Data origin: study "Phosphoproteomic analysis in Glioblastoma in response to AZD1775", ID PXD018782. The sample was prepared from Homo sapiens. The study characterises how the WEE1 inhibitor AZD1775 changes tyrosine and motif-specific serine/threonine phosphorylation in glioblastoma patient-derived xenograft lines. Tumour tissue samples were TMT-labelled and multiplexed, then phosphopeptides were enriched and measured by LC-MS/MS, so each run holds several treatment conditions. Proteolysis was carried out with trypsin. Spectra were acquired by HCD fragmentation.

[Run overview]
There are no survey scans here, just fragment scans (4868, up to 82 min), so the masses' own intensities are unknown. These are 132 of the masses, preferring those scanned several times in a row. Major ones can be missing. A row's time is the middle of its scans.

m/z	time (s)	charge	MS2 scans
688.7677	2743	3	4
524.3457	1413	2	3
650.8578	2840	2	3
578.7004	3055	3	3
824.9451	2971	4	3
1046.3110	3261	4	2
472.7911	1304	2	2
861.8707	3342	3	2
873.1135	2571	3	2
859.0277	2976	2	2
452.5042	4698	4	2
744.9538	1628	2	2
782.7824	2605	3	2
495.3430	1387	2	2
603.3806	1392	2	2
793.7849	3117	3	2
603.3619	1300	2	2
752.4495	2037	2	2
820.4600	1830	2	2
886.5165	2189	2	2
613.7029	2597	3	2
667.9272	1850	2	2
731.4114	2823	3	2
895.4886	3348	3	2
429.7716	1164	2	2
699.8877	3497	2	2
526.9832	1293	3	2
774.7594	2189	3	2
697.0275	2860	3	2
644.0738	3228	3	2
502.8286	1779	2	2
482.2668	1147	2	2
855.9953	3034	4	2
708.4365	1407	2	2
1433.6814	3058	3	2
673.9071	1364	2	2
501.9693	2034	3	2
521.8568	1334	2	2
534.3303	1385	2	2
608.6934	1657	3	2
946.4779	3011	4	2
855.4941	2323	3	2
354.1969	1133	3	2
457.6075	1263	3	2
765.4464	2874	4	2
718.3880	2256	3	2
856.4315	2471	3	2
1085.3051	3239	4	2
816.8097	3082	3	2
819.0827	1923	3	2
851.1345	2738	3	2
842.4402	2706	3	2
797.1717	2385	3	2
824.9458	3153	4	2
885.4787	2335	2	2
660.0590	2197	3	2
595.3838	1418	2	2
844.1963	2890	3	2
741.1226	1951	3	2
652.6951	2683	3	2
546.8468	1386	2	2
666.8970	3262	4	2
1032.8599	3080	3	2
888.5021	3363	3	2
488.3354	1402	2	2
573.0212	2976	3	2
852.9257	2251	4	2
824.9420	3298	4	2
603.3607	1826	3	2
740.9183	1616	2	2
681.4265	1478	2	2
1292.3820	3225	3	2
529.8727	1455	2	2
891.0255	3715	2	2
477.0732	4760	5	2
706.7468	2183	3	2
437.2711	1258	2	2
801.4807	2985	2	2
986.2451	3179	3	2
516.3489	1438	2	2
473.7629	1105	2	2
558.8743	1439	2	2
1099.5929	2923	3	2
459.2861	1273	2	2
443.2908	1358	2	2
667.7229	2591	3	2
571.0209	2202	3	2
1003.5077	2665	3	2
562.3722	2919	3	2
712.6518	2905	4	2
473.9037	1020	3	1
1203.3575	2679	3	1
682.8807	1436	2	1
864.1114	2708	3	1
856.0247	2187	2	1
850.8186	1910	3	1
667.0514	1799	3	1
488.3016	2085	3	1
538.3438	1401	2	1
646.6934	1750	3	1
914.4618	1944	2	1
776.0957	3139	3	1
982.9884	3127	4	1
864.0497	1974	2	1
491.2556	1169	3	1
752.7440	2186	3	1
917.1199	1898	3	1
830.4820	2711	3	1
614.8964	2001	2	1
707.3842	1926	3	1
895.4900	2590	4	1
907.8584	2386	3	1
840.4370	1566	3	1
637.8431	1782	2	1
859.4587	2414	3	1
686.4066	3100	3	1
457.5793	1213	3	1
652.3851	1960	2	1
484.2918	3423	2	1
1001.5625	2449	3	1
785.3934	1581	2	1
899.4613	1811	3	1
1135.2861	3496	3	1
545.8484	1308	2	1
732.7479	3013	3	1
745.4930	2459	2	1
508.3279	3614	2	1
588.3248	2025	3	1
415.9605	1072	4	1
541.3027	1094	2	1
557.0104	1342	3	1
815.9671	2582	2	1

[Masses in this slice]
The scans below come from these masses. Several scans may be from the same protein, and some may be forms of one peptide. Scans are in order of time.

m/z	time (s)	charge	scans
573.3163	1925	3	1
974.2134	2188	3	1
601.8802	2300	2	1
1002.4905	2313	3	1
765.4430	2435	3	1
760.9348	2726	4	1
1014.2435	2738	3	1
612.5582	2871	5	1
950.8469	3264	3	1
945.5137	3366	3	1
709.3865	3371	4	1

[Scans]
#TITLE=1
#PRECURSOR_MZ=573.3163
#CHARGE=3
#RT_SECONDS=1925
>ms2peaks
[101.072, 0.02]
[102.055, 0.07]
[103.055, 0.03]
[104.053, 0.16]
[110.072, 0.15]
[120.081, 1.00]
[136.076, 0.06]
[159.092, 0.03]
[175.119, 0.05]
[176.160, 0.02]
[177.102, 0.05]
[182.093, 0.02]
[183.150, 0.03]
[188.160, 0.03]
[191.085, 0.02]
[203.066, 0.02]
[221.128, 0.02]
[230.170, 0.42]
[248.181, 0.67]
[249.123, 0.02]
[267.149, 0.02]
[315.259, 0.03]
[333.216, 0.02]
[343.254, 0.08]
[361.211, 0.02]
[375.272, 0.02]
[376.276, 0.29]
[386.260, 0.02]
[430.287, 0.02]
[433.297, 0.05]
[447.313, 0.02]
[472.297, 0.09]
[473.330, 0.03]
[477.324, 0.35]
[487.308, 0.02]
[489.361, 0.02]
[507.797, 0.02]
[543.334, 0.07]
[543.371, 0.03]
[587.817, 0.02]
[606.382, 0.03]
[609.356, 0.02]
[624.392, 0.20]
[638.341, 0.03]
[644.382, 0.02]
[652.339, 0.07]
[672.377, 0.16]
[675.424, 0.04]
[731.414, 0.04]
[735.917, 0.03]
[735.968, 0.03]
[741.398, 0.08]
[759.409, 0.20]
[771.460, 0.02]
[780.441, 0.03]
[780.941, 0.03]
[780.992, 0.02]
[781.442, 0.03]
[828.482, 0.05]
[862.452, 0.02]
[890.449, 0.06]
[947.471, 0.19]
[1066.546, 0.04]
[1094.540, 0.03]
First choice: (+229.16)-LEAESMGFFTK(+229.16) (0.99)
Protein: DCN1-like protein 5 (DCUN1D5, Q9BTE7)
Fragment ions:
* 102.06 = imm E
* 104.05 = imm M
* 120.08 = imm F
* 221.13 = internal-FT-28
* 230.17 = cleaved tag
* 249.12 = internal-FT
* 315.26 = a_1
* 343.25 = b_1
* 376.28 = y_1
* 472.30 = b_2
* 477.32 = y_2
* 543.33 = b_3
* 606.38 = y_3-18
* 624.39 = y_3
* 644.38 = a_4
* 672.38 = b_4
* 731.41 = a_5
* 741.40 = b_5-18
* 759.41 = b_5
* 771.46 = y_4
* 828.48 = y_5
* 862.45 = a_6
* 890.45 = b_6
* 947.47 = b_7
* 1066.55 = a_8
* 1094.54 = b_8

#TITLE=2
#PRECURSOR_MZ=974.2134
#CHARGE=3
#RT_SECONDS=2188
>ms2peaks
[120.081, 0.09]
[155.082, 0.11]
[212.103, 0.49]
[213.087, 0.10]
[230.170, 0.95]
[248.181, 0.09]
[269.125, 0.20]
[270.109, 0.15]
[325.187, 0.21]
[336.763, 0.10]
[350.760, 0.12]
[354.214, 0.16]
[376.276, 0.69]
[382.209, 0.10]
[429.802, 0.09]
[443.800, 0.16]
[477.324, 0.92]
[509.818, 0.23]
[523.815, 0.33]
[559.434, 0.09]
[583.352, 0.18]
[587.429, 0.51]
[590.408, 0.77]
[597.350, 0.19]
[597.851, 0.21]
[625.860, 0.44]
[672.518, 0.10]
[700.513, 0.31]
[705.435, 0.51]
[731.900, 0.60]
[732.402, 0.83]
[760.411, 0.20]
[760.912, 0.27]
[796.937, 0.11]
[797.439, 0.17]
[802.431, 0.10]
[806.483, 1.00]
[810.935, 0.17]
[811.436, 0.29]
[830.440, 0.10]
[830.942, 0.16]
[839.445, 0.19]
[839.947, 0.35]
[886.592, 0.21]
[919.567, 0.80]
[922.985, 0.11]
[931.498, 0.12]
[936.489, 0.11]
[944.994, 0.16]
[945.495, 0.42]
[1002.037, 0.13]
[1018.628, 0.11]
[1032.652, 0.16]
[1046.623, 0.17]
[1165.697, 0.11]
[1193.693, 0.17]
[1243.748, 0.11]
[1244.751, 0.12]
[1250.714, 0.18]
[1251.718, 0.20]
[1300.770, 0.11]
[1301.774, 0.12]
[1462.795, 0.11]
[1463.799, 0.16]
First choice: (+229.16)-K(+229.16)IWC(+57.02)FGPDGTGPNILTDITK(+229.16) (0.99)
Protein: Elongation factor 2 (EEF2, P13639)
Fragment ions:
* 120.08 = imm F
* 155.08 = internal-GP
* 212.10 = internal-PN
* 213.09 = internal-PD
* 230.17 = cleaved tag
* 269.13 = internal-GPN
* 270.11 = internal-GPD
* 325.19 = internal-PNI
* 350.76 = b_2^2+
* 376.28 = y_1
* 382.21 = internal-GPNI
* 443.80 = b_3^2+
* 477.32 = y_2
* 523.82 = b_4^2+
* 559.43 = a_1
* 587.43 = b_1
* 590.41 = y_3
* 597.35 = b_5^2+
* 597.85 = b_5^2+ isotope
* 625.86 = b_6^2+
* 672.52 = a_2
* 700.51 = b_2
* 705.44 = y_4
* 731.90 = b_8^2+
* 732.40 = b_8^2+ isotope
* 760.41 = b_9^2+
* 760.91 = b_9^2+ isotope
* 806.48 = y_5
* 810.94 = b_10^2+
* 811.44 = b_10^2+ isotope
* 830.44 = b_11-18^2+
* 830.94 = b_11-18^2+ isotope
* 839.45 = b_11^2+
* 839.95 = b_11^2+ isotope
* 886.59 = b_3
* 919.57 = y_6
* 936.49 = b_13-17^2+
* 944.99 = b_13^2+
* 1018.63 = a_4
* 1032.65 = y_7
* 1046.62 = b_4
* 1165.70 = a_5
* 1193.69 = b_5
* 1243.75 = y_9
* 1244.75 = y_9 isotope
* 1250.71 = b_6
* 1251.72 = b_6 isotope
* 1300.77 = y_10
* 1301.77 = y_10 isotope
* 1462.80 = b_8
* 1463.80 = b_8 isotope

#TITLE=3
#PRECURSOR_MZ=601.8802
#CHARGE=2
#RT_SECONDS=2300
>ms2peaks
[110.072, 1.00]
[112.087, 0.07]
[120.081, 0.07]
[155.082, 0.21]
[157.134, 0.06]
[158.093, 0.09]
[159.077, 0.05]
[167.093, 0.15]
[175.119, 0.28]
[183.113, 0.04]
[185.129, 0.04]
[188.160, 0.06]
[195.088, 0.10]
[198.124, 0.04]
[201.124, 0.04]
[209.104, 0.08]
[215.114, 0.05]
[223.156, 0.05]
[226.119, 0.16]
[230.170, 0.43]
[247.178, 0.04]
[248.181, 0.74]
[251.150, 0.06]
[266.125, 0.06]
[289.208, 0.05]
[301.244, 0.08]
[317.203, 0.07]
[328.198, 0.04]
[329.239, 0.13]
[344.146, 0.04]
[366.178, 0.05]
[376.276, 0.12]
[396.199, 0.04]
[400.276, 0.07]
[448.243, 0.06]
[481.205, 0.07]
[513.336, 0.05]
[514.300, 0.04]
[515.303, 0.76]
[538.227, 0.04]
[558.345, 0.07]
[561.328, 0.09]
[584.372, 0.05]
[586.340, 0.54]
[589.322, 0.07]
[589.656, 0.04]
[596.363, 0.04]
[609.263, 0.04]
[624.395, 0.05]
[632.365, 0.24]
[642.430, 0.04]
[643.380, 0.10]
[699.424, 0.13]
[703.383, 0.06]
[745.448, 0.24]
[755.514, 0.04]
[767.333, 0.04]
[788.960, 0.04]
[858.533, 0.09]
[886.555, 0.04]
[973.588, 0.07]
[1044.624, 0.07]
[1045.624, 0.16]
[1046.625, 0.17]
First choice: (+229.16)-SMLALLLGR (0.99)
Protein: DCN1-like protein 5 (DCUN1D5, Q9BTE7)
Fragment ions:
* 112.09 = imm R-17
* 158.09 = y_1-17
* 175.12 = y_1
* 215.11 = y_2-17
* 230.17 = cleaved tag
* 289.21 = a_1
* 317.20 = b_1
* 328.20 = y_3-17
* 448.24 = b_2
* 561.33 = b_3
* 632.37 = b_4
* 642.43 = y_6
* 745.45 = b_5
* 755.51 = y_7
* 858.53 = b_6
* 886.56 = y_8

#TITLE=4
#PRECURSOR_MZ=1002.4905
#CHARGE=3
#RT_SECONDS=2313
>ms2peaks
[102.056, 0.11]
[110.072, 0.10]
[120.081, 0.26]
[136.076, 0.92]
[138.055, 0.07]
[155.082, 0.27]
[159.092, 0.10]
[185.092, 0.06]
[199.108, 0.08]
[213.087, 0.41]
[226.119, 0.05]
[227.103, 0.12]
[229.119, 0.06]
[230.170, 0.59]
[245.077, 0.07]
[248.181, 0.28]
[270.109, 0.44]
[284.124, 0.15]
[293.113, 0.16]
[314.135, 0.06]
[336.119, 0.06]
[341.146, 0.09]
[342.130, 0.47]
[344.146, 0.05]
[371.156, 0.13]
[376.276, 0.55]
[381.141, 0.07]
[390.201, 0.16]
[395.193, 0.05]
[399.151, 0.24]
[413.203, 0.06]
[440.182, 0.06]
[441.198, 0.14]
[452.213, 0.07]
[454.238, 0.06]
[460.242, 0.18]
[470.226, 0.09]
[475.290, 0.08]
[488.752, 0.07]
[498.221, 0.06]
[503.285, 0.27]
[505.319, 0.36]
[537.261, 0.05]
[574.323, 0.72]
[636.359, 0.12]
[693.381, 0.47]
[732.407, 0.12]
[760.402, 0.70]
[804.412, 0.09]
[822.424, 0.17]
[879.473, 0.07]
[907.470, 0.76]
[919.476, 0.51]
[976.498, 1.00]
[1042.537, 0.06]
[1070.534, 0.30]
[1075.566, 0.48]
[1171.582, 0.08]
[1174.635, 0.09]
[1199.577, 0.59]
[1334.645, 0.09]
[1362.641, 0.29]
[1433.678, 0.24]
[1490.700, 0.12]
First choice: (+229.16)-C(+57.02)LAWFYEYAGPDEVVGPEGMEK(+229.16) (0.99)
Protein: DCN1-like protein 5 (DCUN1D5, Q9BTE7)
Fragment ions:
* 102.06 = imm E
* 120.08 = imm F
* 136.08 = imm Y
* 155.08 = internal-GP
* 159.09 = imm W
* 185.09 = internal-PD-28
* 199.11 = internal-PE-28
* 213.09 = internal-PD
* 226.12 = internal-AGP
* 227.10 = internal-PE
* 229.12 = internal-EV
* 230.17 = cleaved tag
* 245.08 = internal-DE
* 270.11 = internal-GPD
* 284.12 = internal-GPE
* 293.11 = internal-YE
* 341.15 = internal-AGPD
* 342.13 = internal-PDE
* 344.15 = internal-DEV
* 376.28 = y_1
* 390.20 = b_1
* 399.15 = internal-GPDE
* 440.18 = internal-FYE
* 441.20 = internal-PDEV
* 460.24 = y_6^2+
* 475.29 = a_2
* 488.75 = y_7^2+
* 503.29 = b_2
* 505.32 = y_2
* 574.32 = b_3
* 636.36 = y_3
* 693.38 = y_4
* 732.41 = a_4
* 760.40 = b_4
* 804.41 = y_5-18
* 822.42 = y_5
* 879.47 = a_5
* 907.47 = b_5
* 919.48 = y_6
* 976.50 = y_7
* 1042.54 = a_6
* 1070.53 = b_6
* 1075.57 = y_8
* 1171.58 = a_7
* 1174.64 = y_9
* 1199.58 = b_7
* 1334.65 = a_8
* 1362.64 = b_8
* 1433.68 = b_9
* 1490.70 = b_10

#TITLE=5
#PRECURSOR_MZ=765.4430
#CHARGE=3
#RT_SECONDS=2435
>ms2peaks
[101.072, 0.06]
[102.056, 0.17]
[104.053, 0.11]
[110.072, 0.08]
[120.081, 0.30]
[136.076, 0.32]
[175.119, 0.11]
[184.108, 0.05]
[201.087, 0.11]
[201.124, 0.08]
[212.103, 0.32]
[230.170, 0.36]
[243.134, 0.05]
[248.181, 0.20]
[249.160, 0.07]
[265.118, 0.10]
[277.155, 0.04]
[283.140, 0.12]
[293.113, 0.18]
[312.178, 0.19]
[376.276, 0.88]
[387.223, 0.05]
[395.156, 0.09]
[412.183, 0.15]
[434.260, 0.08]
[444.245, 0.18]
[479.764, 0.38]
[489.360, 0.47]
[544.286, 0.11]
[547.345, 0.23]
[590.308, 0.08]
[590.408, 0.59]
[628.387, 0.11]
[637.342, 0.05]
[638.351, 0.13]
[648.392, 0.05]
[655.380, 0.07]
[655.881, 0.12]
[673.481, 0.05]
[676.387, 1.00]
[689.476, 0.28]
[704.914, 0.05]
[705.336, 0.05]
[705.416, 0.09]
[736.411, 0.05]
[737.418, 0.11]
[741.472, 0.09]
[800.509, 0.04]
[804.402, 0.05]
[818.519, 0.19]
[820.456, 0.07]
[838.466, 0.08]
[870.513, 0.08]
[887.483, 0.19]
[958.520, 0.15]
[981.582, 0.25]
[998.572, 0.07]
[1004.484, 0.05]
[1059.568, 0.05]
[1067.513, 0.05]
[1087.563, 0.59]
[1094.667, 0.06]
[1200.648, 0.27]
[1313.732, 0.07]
First choice: (+229.16)-FGIEPNAELIYEVTLK(+229.16) (0.99)
Protein: Peptidyl-prolyl cis-trans isomerase FKBP5 (FKBP5, Q13451)
Fragment ions:
* 102.06 = imm E
* 120.08 = imm F
* 136.08 = imm Y
* 184.11 = internal-PN-28
* 201.09 = internal-AE
* 201.12 = internal-VT
* 212.10 = internal-PN
* 230.17 = cleaved tag
* 243.13 = internal-IE
* 249.16 = internal-IY-28
* 265.12 = internal-YE-28
* 277.16 = internal-IY
* 283.14 = internal-PNA
* 293.11 = internal-YE
* 376.28 = y_1
* 412.18 = internal-EPNA
* 434.26 = b_2
* 489.36 = y_2
* 547.35 = b_3
* 590.41 = y_3
* 638.35 = internal-PNAELI
* 648.39 = a_4
* 676.39 = b_4
* 689.48 = y_4
* 800.51 = y_5-18
* 818.52 = y_5
* 887.48 = b_6
* 958.52 = b_7
* 981.58 = y_6
* 1059.57 = a_8
* 1087.56 = b_8
* 1094.67 = y_7
* 1200.65 = b_9
* 1313.73 = b_10
Another precursor seems to contribute: (+229.16)-IVGELEQMVSEDVPLDHR (3+, m/z 765.73): y_1 175.12, y_2 312.18, b_4 628.39, y_5 637.34, y_6 736.41, b_5 741.47, b_6 870.51, b_7 998.57, y_9 1067.51

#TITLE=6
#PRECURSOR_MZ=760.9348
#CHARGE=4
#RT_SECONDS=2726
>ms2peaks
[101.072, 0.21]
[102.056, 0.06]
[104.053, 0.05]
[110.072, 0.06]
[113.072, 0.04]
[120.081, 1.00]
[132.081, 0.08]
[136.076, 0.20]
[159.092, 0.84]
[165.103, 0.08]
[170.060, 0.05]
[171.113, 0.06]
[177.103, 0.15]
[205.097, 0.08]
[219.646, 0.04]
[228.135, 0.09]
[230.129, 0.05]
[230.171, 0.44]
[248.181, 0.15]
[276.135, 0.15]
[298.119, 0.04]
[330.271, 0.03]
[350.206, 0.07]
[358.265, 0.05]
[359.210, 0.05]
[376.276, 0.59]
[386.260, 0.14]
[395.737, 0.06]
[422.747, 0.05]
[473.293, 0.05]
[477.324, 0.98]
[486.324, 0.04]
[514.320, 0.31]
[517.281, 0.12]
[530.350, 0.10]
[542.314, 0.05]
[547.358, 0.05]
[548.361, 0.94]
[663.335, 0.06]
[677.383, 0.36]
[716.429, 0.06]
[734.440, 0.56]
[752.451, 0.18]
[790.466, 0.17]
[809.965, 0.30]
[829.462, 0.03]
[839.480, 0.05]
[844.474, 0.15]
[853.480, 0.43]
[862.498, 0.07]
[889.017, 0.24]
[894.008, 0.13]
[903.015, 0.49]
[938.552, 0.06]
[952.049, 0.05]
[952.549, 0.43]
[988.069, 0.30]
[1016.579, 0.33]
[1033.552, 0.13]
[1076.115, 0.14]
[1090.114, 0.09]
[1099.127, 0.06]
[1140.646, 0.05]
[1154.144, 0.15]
First choice: (+229.16)-GVQYLNEIK(+229.16)DSVVAGFQWATK(+229.16) (0.99)
Protein: Elongation factor 2 (EEF2, P13639)
Fragment ions:
* 101.07 = imm Q
* 102.06 = imm E
* 120.08 = imm F
* 136.08 = imm Y
* 159.09 = imm W
* 171.11 = internal-VA
* 177.10 = internal-GF-28
* 205.10 = internal-GF
* 228.14 = internal-VQ
* 230.17 = cleaved tag
* 276.14 = internal-FQ
* 358.27 = a_2
* 359.21 = y_4-17^2+
* 376.28 = y_1
* 386.26 = b_2
* 422.75 = y_5-18^2+
* 473.29 = internal-K(+229.16)D
* 477.32 = y_2
* 486.32 = a_3
* 514.32 = b_3
* 530.35 = y_3-18
* 548.36 = y_3
* 677.38 = b_4
* 716.43 = y_4-18
* 734.44 = y_4
* 752.45 = b_9^2+
* 790.47 = b_5
* 809.97 = b_10^2+
* 853.48 = b_11^2+
* 862.50 = y_5
* 894.01 = b_12-18^2+
* 903.02 = b_12^2+
* 952.55 = b_13^2+
* 988.07 = b_14^2+
* 1016.58 = b_15^2+
* 1033.55 = b_7
* 1090.11 = b_16^2+
* 1154.14 = b_17^2+

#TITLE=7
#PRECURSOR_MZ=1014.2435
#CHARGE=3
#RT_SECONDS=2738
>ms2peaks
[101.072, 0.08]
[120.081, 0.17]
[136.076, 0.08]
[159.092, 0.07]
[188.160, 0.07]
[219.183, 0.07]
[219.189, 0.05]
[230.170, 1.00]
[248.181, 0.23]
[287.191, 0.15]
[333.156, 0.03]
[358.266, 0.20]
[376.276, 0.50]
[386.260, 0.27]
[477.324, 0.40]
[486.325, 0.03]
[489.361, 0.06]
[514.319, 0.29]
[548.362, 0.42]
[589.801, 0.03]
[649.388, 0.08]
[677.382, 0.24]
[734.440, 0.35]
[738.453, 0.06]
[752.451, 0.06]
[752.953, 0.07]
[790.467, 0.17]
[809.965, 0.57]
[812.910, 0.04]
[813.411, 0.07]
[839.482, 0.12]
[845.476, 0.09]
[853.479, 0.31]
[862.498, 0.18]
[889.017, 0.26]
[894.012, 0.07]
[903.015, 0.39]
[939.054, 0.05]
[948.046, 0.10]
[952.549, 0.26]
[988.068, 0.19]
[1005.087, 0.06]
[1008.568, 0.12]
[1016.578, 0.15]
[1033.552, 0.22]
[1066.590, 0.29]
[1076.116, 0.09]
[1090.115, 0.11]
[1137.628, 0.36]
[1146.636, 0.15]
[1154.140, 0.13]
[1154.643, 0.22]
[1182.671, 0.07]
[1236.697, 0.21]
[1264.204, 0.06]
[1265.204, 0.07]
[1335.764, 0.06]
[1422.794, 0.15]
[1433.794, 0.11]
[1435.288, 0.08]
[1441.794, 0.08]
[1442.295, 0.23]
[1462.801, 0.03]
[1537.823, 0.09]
The same neutral mass as scan 6, at another charge and at about the same time. Recurring here: that scan's b_15^2+, b_16^2+, b_17^2+, y_1, y_2, y_3, y_4 and y_5.
First choice: (+229.16)-GVQYLNEIK(+229.16)DSVVAGFQWATK(+229.16) (0.99)
Protein: Elongation factor 2 (EEF2, P13639)
Fragment ions:
* 101.07 = imm Q
* 120.08 = imm F
* 136.08 = imm Y
* 159.09 = imm W
* 230.17 = cleaved tag
* 287.19 = b_1
* 333.16 = internal-GFQ
* 358.27 = a_2
* 376.28 = y_1
* 386.26 = b_2
* 477.32 = y_2
* 486.33 = a_3
* 514.32 = b_3
* 548.36 = y_3
* 649.39 = a_4
* 677.38 = b_4
* 734.44 = y_4
* 752.45 = b_9^2+
* 752.95 = b_9^2+ isotope
* 790.47 = b_5
* 809.97 = b_10^2+
* 845.48 = y_5-17
* 853.48 = b_11^2+
* 862.50 = y_5
* 894.01 = b_12-18^2+
* 903.02 = b_12^2+
* 948.05 = y_13^2+
* 952.55 = b_13^2+
* 988.07 = b_14^2+
* 1008.57 = p-17^3+
* 1016.58 = b_15^2+
* 1033.55 = b_7
* 1066.59 = y_7
* 1090.12 = b_16^2+
* 1137.63 = y_8
* 1146.64 = b_8
* 1154.14 = b_17^2+
* 1154.64 = b_17^2+ isotope
* 1182.67 = y_17^2+
* 1236.70 = y_9
* 1264.20 = y_18^2+
* 1335.76 = y_10
* 1422.79 = y_11
* 1537.82 = y_12

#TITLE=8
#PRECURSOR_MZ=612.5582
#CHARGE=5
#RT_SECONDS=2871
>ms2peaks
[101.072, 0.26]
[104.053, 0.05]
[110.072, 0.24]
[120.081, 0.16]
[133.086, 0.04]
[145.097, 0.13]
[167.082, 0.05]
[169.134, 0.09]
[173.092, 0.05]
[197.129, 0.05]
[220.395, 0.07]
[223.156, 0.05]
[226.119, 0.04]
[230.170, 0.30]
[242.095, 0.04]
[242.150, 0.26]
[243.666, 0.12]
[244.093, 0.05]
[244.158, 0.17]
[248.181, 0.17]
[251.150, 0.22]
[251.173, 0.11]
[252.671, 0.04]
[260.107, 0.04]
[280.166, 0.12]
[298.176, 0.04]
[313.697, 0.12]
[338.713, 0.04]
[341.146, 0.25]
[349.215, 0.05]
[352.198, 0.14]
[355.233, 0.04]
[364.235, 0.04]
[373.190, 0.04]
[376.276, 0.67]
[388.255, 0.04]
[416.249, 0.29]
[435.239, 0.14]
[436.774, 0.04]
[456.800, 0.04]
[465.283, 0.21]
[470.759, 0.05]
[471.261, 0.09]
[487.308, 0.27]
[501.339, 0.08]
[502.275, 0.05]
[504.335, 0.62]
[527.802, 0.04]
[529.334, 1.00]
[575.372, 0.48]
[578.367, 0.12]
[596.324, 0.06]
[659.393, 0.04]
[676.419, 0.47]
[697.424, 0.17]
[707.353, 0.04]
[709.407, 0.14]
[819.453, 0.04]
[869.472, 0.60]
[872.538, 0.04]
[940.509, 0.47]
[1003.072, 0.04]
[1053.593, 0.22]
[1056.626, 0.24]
First choice: (+229.16)-WLPAGDALLQMITIHLPSPVTAQK(+229.16) (0.99)
Protein: Elongation factor 2 (EEF2, P13639)
Fragment ions:
* 101.07 = imm Q
* 104.05 = imm M
* 110.07 = imm H
* 145.10 = internal-TA-28
* 169.13 = internal-PV-28
* 173.09 = internal-TA
* 197.13 = internal-PV
* 223.16 = internal-IH-28
* 226.12 = internal-PAG
* 230.17 = cleaved tag
* 242.15 = internal-LQ
* 244.09 = internal-AGD
* 244.16 = y_2-17^2+
* 251.15 = internal-IH
* 252.67 = y_2^2+
* 260.11 = internal-QM
* 280.17 = internal-LPS-18
* 298.18 = internal-LPS
* 338.71 = y_4^2+
* 341.15 = internal-PAGD
* 352.20 = internal-TIH
* 355.23 = internal-LLQ
* 364.24 = internal-IHL
* 373.19 = internal-LQM
* 376.28 = y_1
* 416.25 = b_1
* 435.24 = internal-HLPS
* 436.77 = y_6^2+
* 465.28 = internal-ITIH
* 487.31 = y_2-17
* 501.34 = a_2
* 504.34 = y_2
* 529.33 = b_2
* 575.37 = y_3
* 659.39 = y_4-17
* 676.42 = y_4
* 697.42 = b_4
* 869.47 = b_6
* 872.54 = y_6
* 940.51 = b_7
* 1053.59 = b_8
* 1056.63 = y_8

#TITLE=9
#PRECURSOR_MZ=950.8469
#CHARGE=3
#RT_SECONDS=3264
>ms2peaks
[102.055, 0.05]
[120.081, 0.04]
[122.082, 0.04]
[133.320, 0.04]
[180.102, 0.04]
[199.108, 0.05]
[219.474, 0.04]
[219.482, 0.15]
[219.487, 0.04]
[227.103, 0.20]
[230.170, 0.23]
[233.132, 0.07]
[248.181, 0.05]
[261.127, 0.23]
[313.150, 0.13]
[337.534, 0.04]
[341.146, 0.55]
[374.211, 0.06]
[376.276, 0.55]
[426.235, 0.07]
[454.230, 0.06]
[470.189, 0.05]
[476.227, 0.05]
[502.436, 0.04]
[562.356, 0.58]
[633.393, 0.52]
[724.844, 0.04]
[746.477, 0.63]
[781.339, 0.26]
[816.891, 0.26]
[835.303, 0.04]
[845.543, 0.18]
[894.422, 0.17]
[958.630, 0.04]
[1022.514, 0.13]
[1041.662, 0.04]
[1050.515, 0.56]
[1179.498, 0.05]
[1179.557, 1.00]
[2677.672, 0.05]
First choice: (+229.16)-FC(+57.02)EDIGVEPENIIM(+15.99)LVLAWK(+229.16) (0.99)
Protein: DCN1-like protein 5 (DCUN1D5, Q9BTE7)
Fragment ions:
* 102.06 = imm E
* 120.08 = imm F
* 199.11 = internal-EP-28
* 227.10 = internal-EP
* 230.17 = cleaved tag
* 233.13 = internal-IM(+15.99)-28
* 261.13 = internal-IM(+15.99)
* 341.15 = internal-PEN
* 374.21 = internal-IIM(+15.99)
* 376.28 = y_1
* 454.23 = internal-PENI
* 470.19 = internal-EPEN
* 562.36 = y_2
* 633.39 = y_3
* 746.48 = y_4
* 781.34 = b_4
* 845.54 = y_5
* 894.42 = b_5
* 958.63 = y_6
* 1022.51 = a_7
* 1041.66 = y_7-64
* 1050.52 = b_7
* 1179.56 = b_8

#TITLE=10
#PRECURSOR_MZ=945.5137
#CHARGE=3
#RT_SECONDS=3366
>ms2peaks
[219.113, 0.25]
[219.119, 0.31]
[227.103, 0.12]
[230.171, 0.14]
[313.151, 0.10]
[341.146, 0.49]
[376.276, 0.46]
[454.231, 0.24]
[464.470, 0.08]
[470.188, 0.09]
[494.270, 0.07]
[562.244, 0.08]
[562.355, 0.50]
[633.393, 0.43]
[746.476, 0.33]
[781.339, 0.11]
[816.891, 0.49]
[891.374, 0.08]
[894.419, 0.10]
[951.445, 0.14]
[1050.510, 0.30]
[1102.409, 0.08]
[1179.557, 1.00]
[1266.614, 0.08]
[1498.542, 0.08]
Relative to scan 9, the neutral mass is about 16.00 Da lighter. Shared peaks include that scan's b_4, b_5, b_7, b_8, y_1, y_2, y_3 and y_4.
First choice: (+229.16)-FC(+57.02)EDIGVEPENIIMLVLAWK(+229.16) (0.90)
Protein: DCN1-like protein 5 (DCUN1D5, Q9BTE7)
Fragment ions:
* 227.10 = internal-EP
* 230.17 = cleaved tag
* 341.15 = internal-PEN
* 376.28 = y_1
* 454.23 = internal-PENI
* 470.19 = internal-EPEN
* 562.36 = y_2
* 633.39 = y_3
* 746.48 = y_4
* 781.34 = b_4
* 894.42 = b_5
* 951.45 = b_6
* 1050.51 = b_7
* 1179.56 = b_8

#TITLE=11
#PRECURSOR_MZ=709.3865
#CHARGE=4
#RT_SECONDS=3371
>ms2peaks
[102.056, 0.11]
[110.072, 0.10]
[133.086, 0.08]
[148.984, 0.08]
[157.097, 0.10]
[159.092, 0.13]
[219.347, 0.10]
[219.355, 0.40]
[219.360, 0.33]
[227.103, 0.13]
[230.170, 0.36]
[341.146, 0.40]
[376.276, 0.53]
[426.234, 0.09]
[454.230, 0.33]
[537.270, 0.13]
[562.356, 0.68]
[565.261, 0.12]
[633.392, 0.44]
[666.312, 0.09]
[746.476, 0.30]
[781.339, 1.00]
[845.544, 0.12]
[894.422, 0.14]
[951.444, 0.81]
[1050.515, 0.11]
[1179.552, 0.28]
Same neutral mass as scan 10, in a different charge state and at about the same time. Recurring here: that scan's b_5, b_6, b_7, b_8, y_1, y_2, y_3 and y_4.
First choice: (+229.16)-FC(+57.02)EDIGVEPENIIMLVLAWK(+229.16) (0.99)
Protein: DCN1-like protein 5 (DCUN1D5, Q9BTE7)
Fragment ions:
* 102.06 = imm E
* 157.10 = internal-GV
* 159.09 = imm W
* 227.10 = internal-EP
* 230.17 = cleaved tag
* 341.15 = internal-PEN
* 376.28 = y_1
* 454.23 = internal-PENI
* 537.27 = b_2
* 562.36 = y_2
* 633.39 = y_3
* 666.31 = b_3
* 746.48 = y_4
* 781.34 = b_4
* 845.54 = y_5
* 894.42 = b_5
* 951.44 = b_6
* 1050.52 = b_7
* 1179.55 = b_8

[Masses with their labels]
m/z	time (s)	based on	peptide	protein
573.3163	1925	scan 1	(+229.16)-LEAESMGFFTK(+229.16)	DCUN1D5
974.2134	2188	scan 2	(+229.16)-K(+229.16)IWC(+57.02)FGPDGTGPNILTDITK(+229.16)	EEF2
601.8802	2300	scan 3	(+229.16)-SMLALLLGR	DCUN1D5
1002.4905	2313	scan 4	(+229.16)-C(+57.02)LAWFYEYAGPDEVVGPEGMEK(+229.16)	DCUN1D5
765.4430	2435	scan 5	(+229.16)-FGIEPNAELIYEVTLK(+229.16)	FKBP5
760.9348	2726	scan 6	(+229.16)-GVQYLNEIK(+229.16)DSVVAGFQWATK(+229.16)	EEF2
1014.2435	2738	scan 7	(+229.16)-GVQYLNEIK(+229.16)DSVVAGFQWATK(+229.16)	EEF2
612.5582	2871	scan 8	(+229.16)-WLPAGDALLQMITIHLPSPVTAQK(+229.16)	EEF2
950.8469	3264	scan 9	(+229.16)-FC(+57.02)EDIGVEPENIIM(+15.99)LVLAWK(+229.16)	DCUN1D5
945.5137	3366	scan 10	(+229.16)-FC(+57.02)EDIGVEPENIIMLVLAWK(+229.16)	DCUN1D5
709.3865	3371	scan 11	(+229.16)-FC(+57.02)EDIGVEPENIIMLVLAWK(+229.16)	DCUN1D5

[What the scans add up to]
- Scans 1, 3, 4, 9, 10 and 11: 4 peptides of DCN1-like protein 5 (DCUN1D5, Q9BTE7). These scans cover residues 51-103 and 164-172 of its 237 residues.
- Scans 2, 6, 7 and 8: 3 peptides of Elongation factor 2 (EEF2, P13639). These scans cover residues 343-366 and 648-688 of its 858 residues.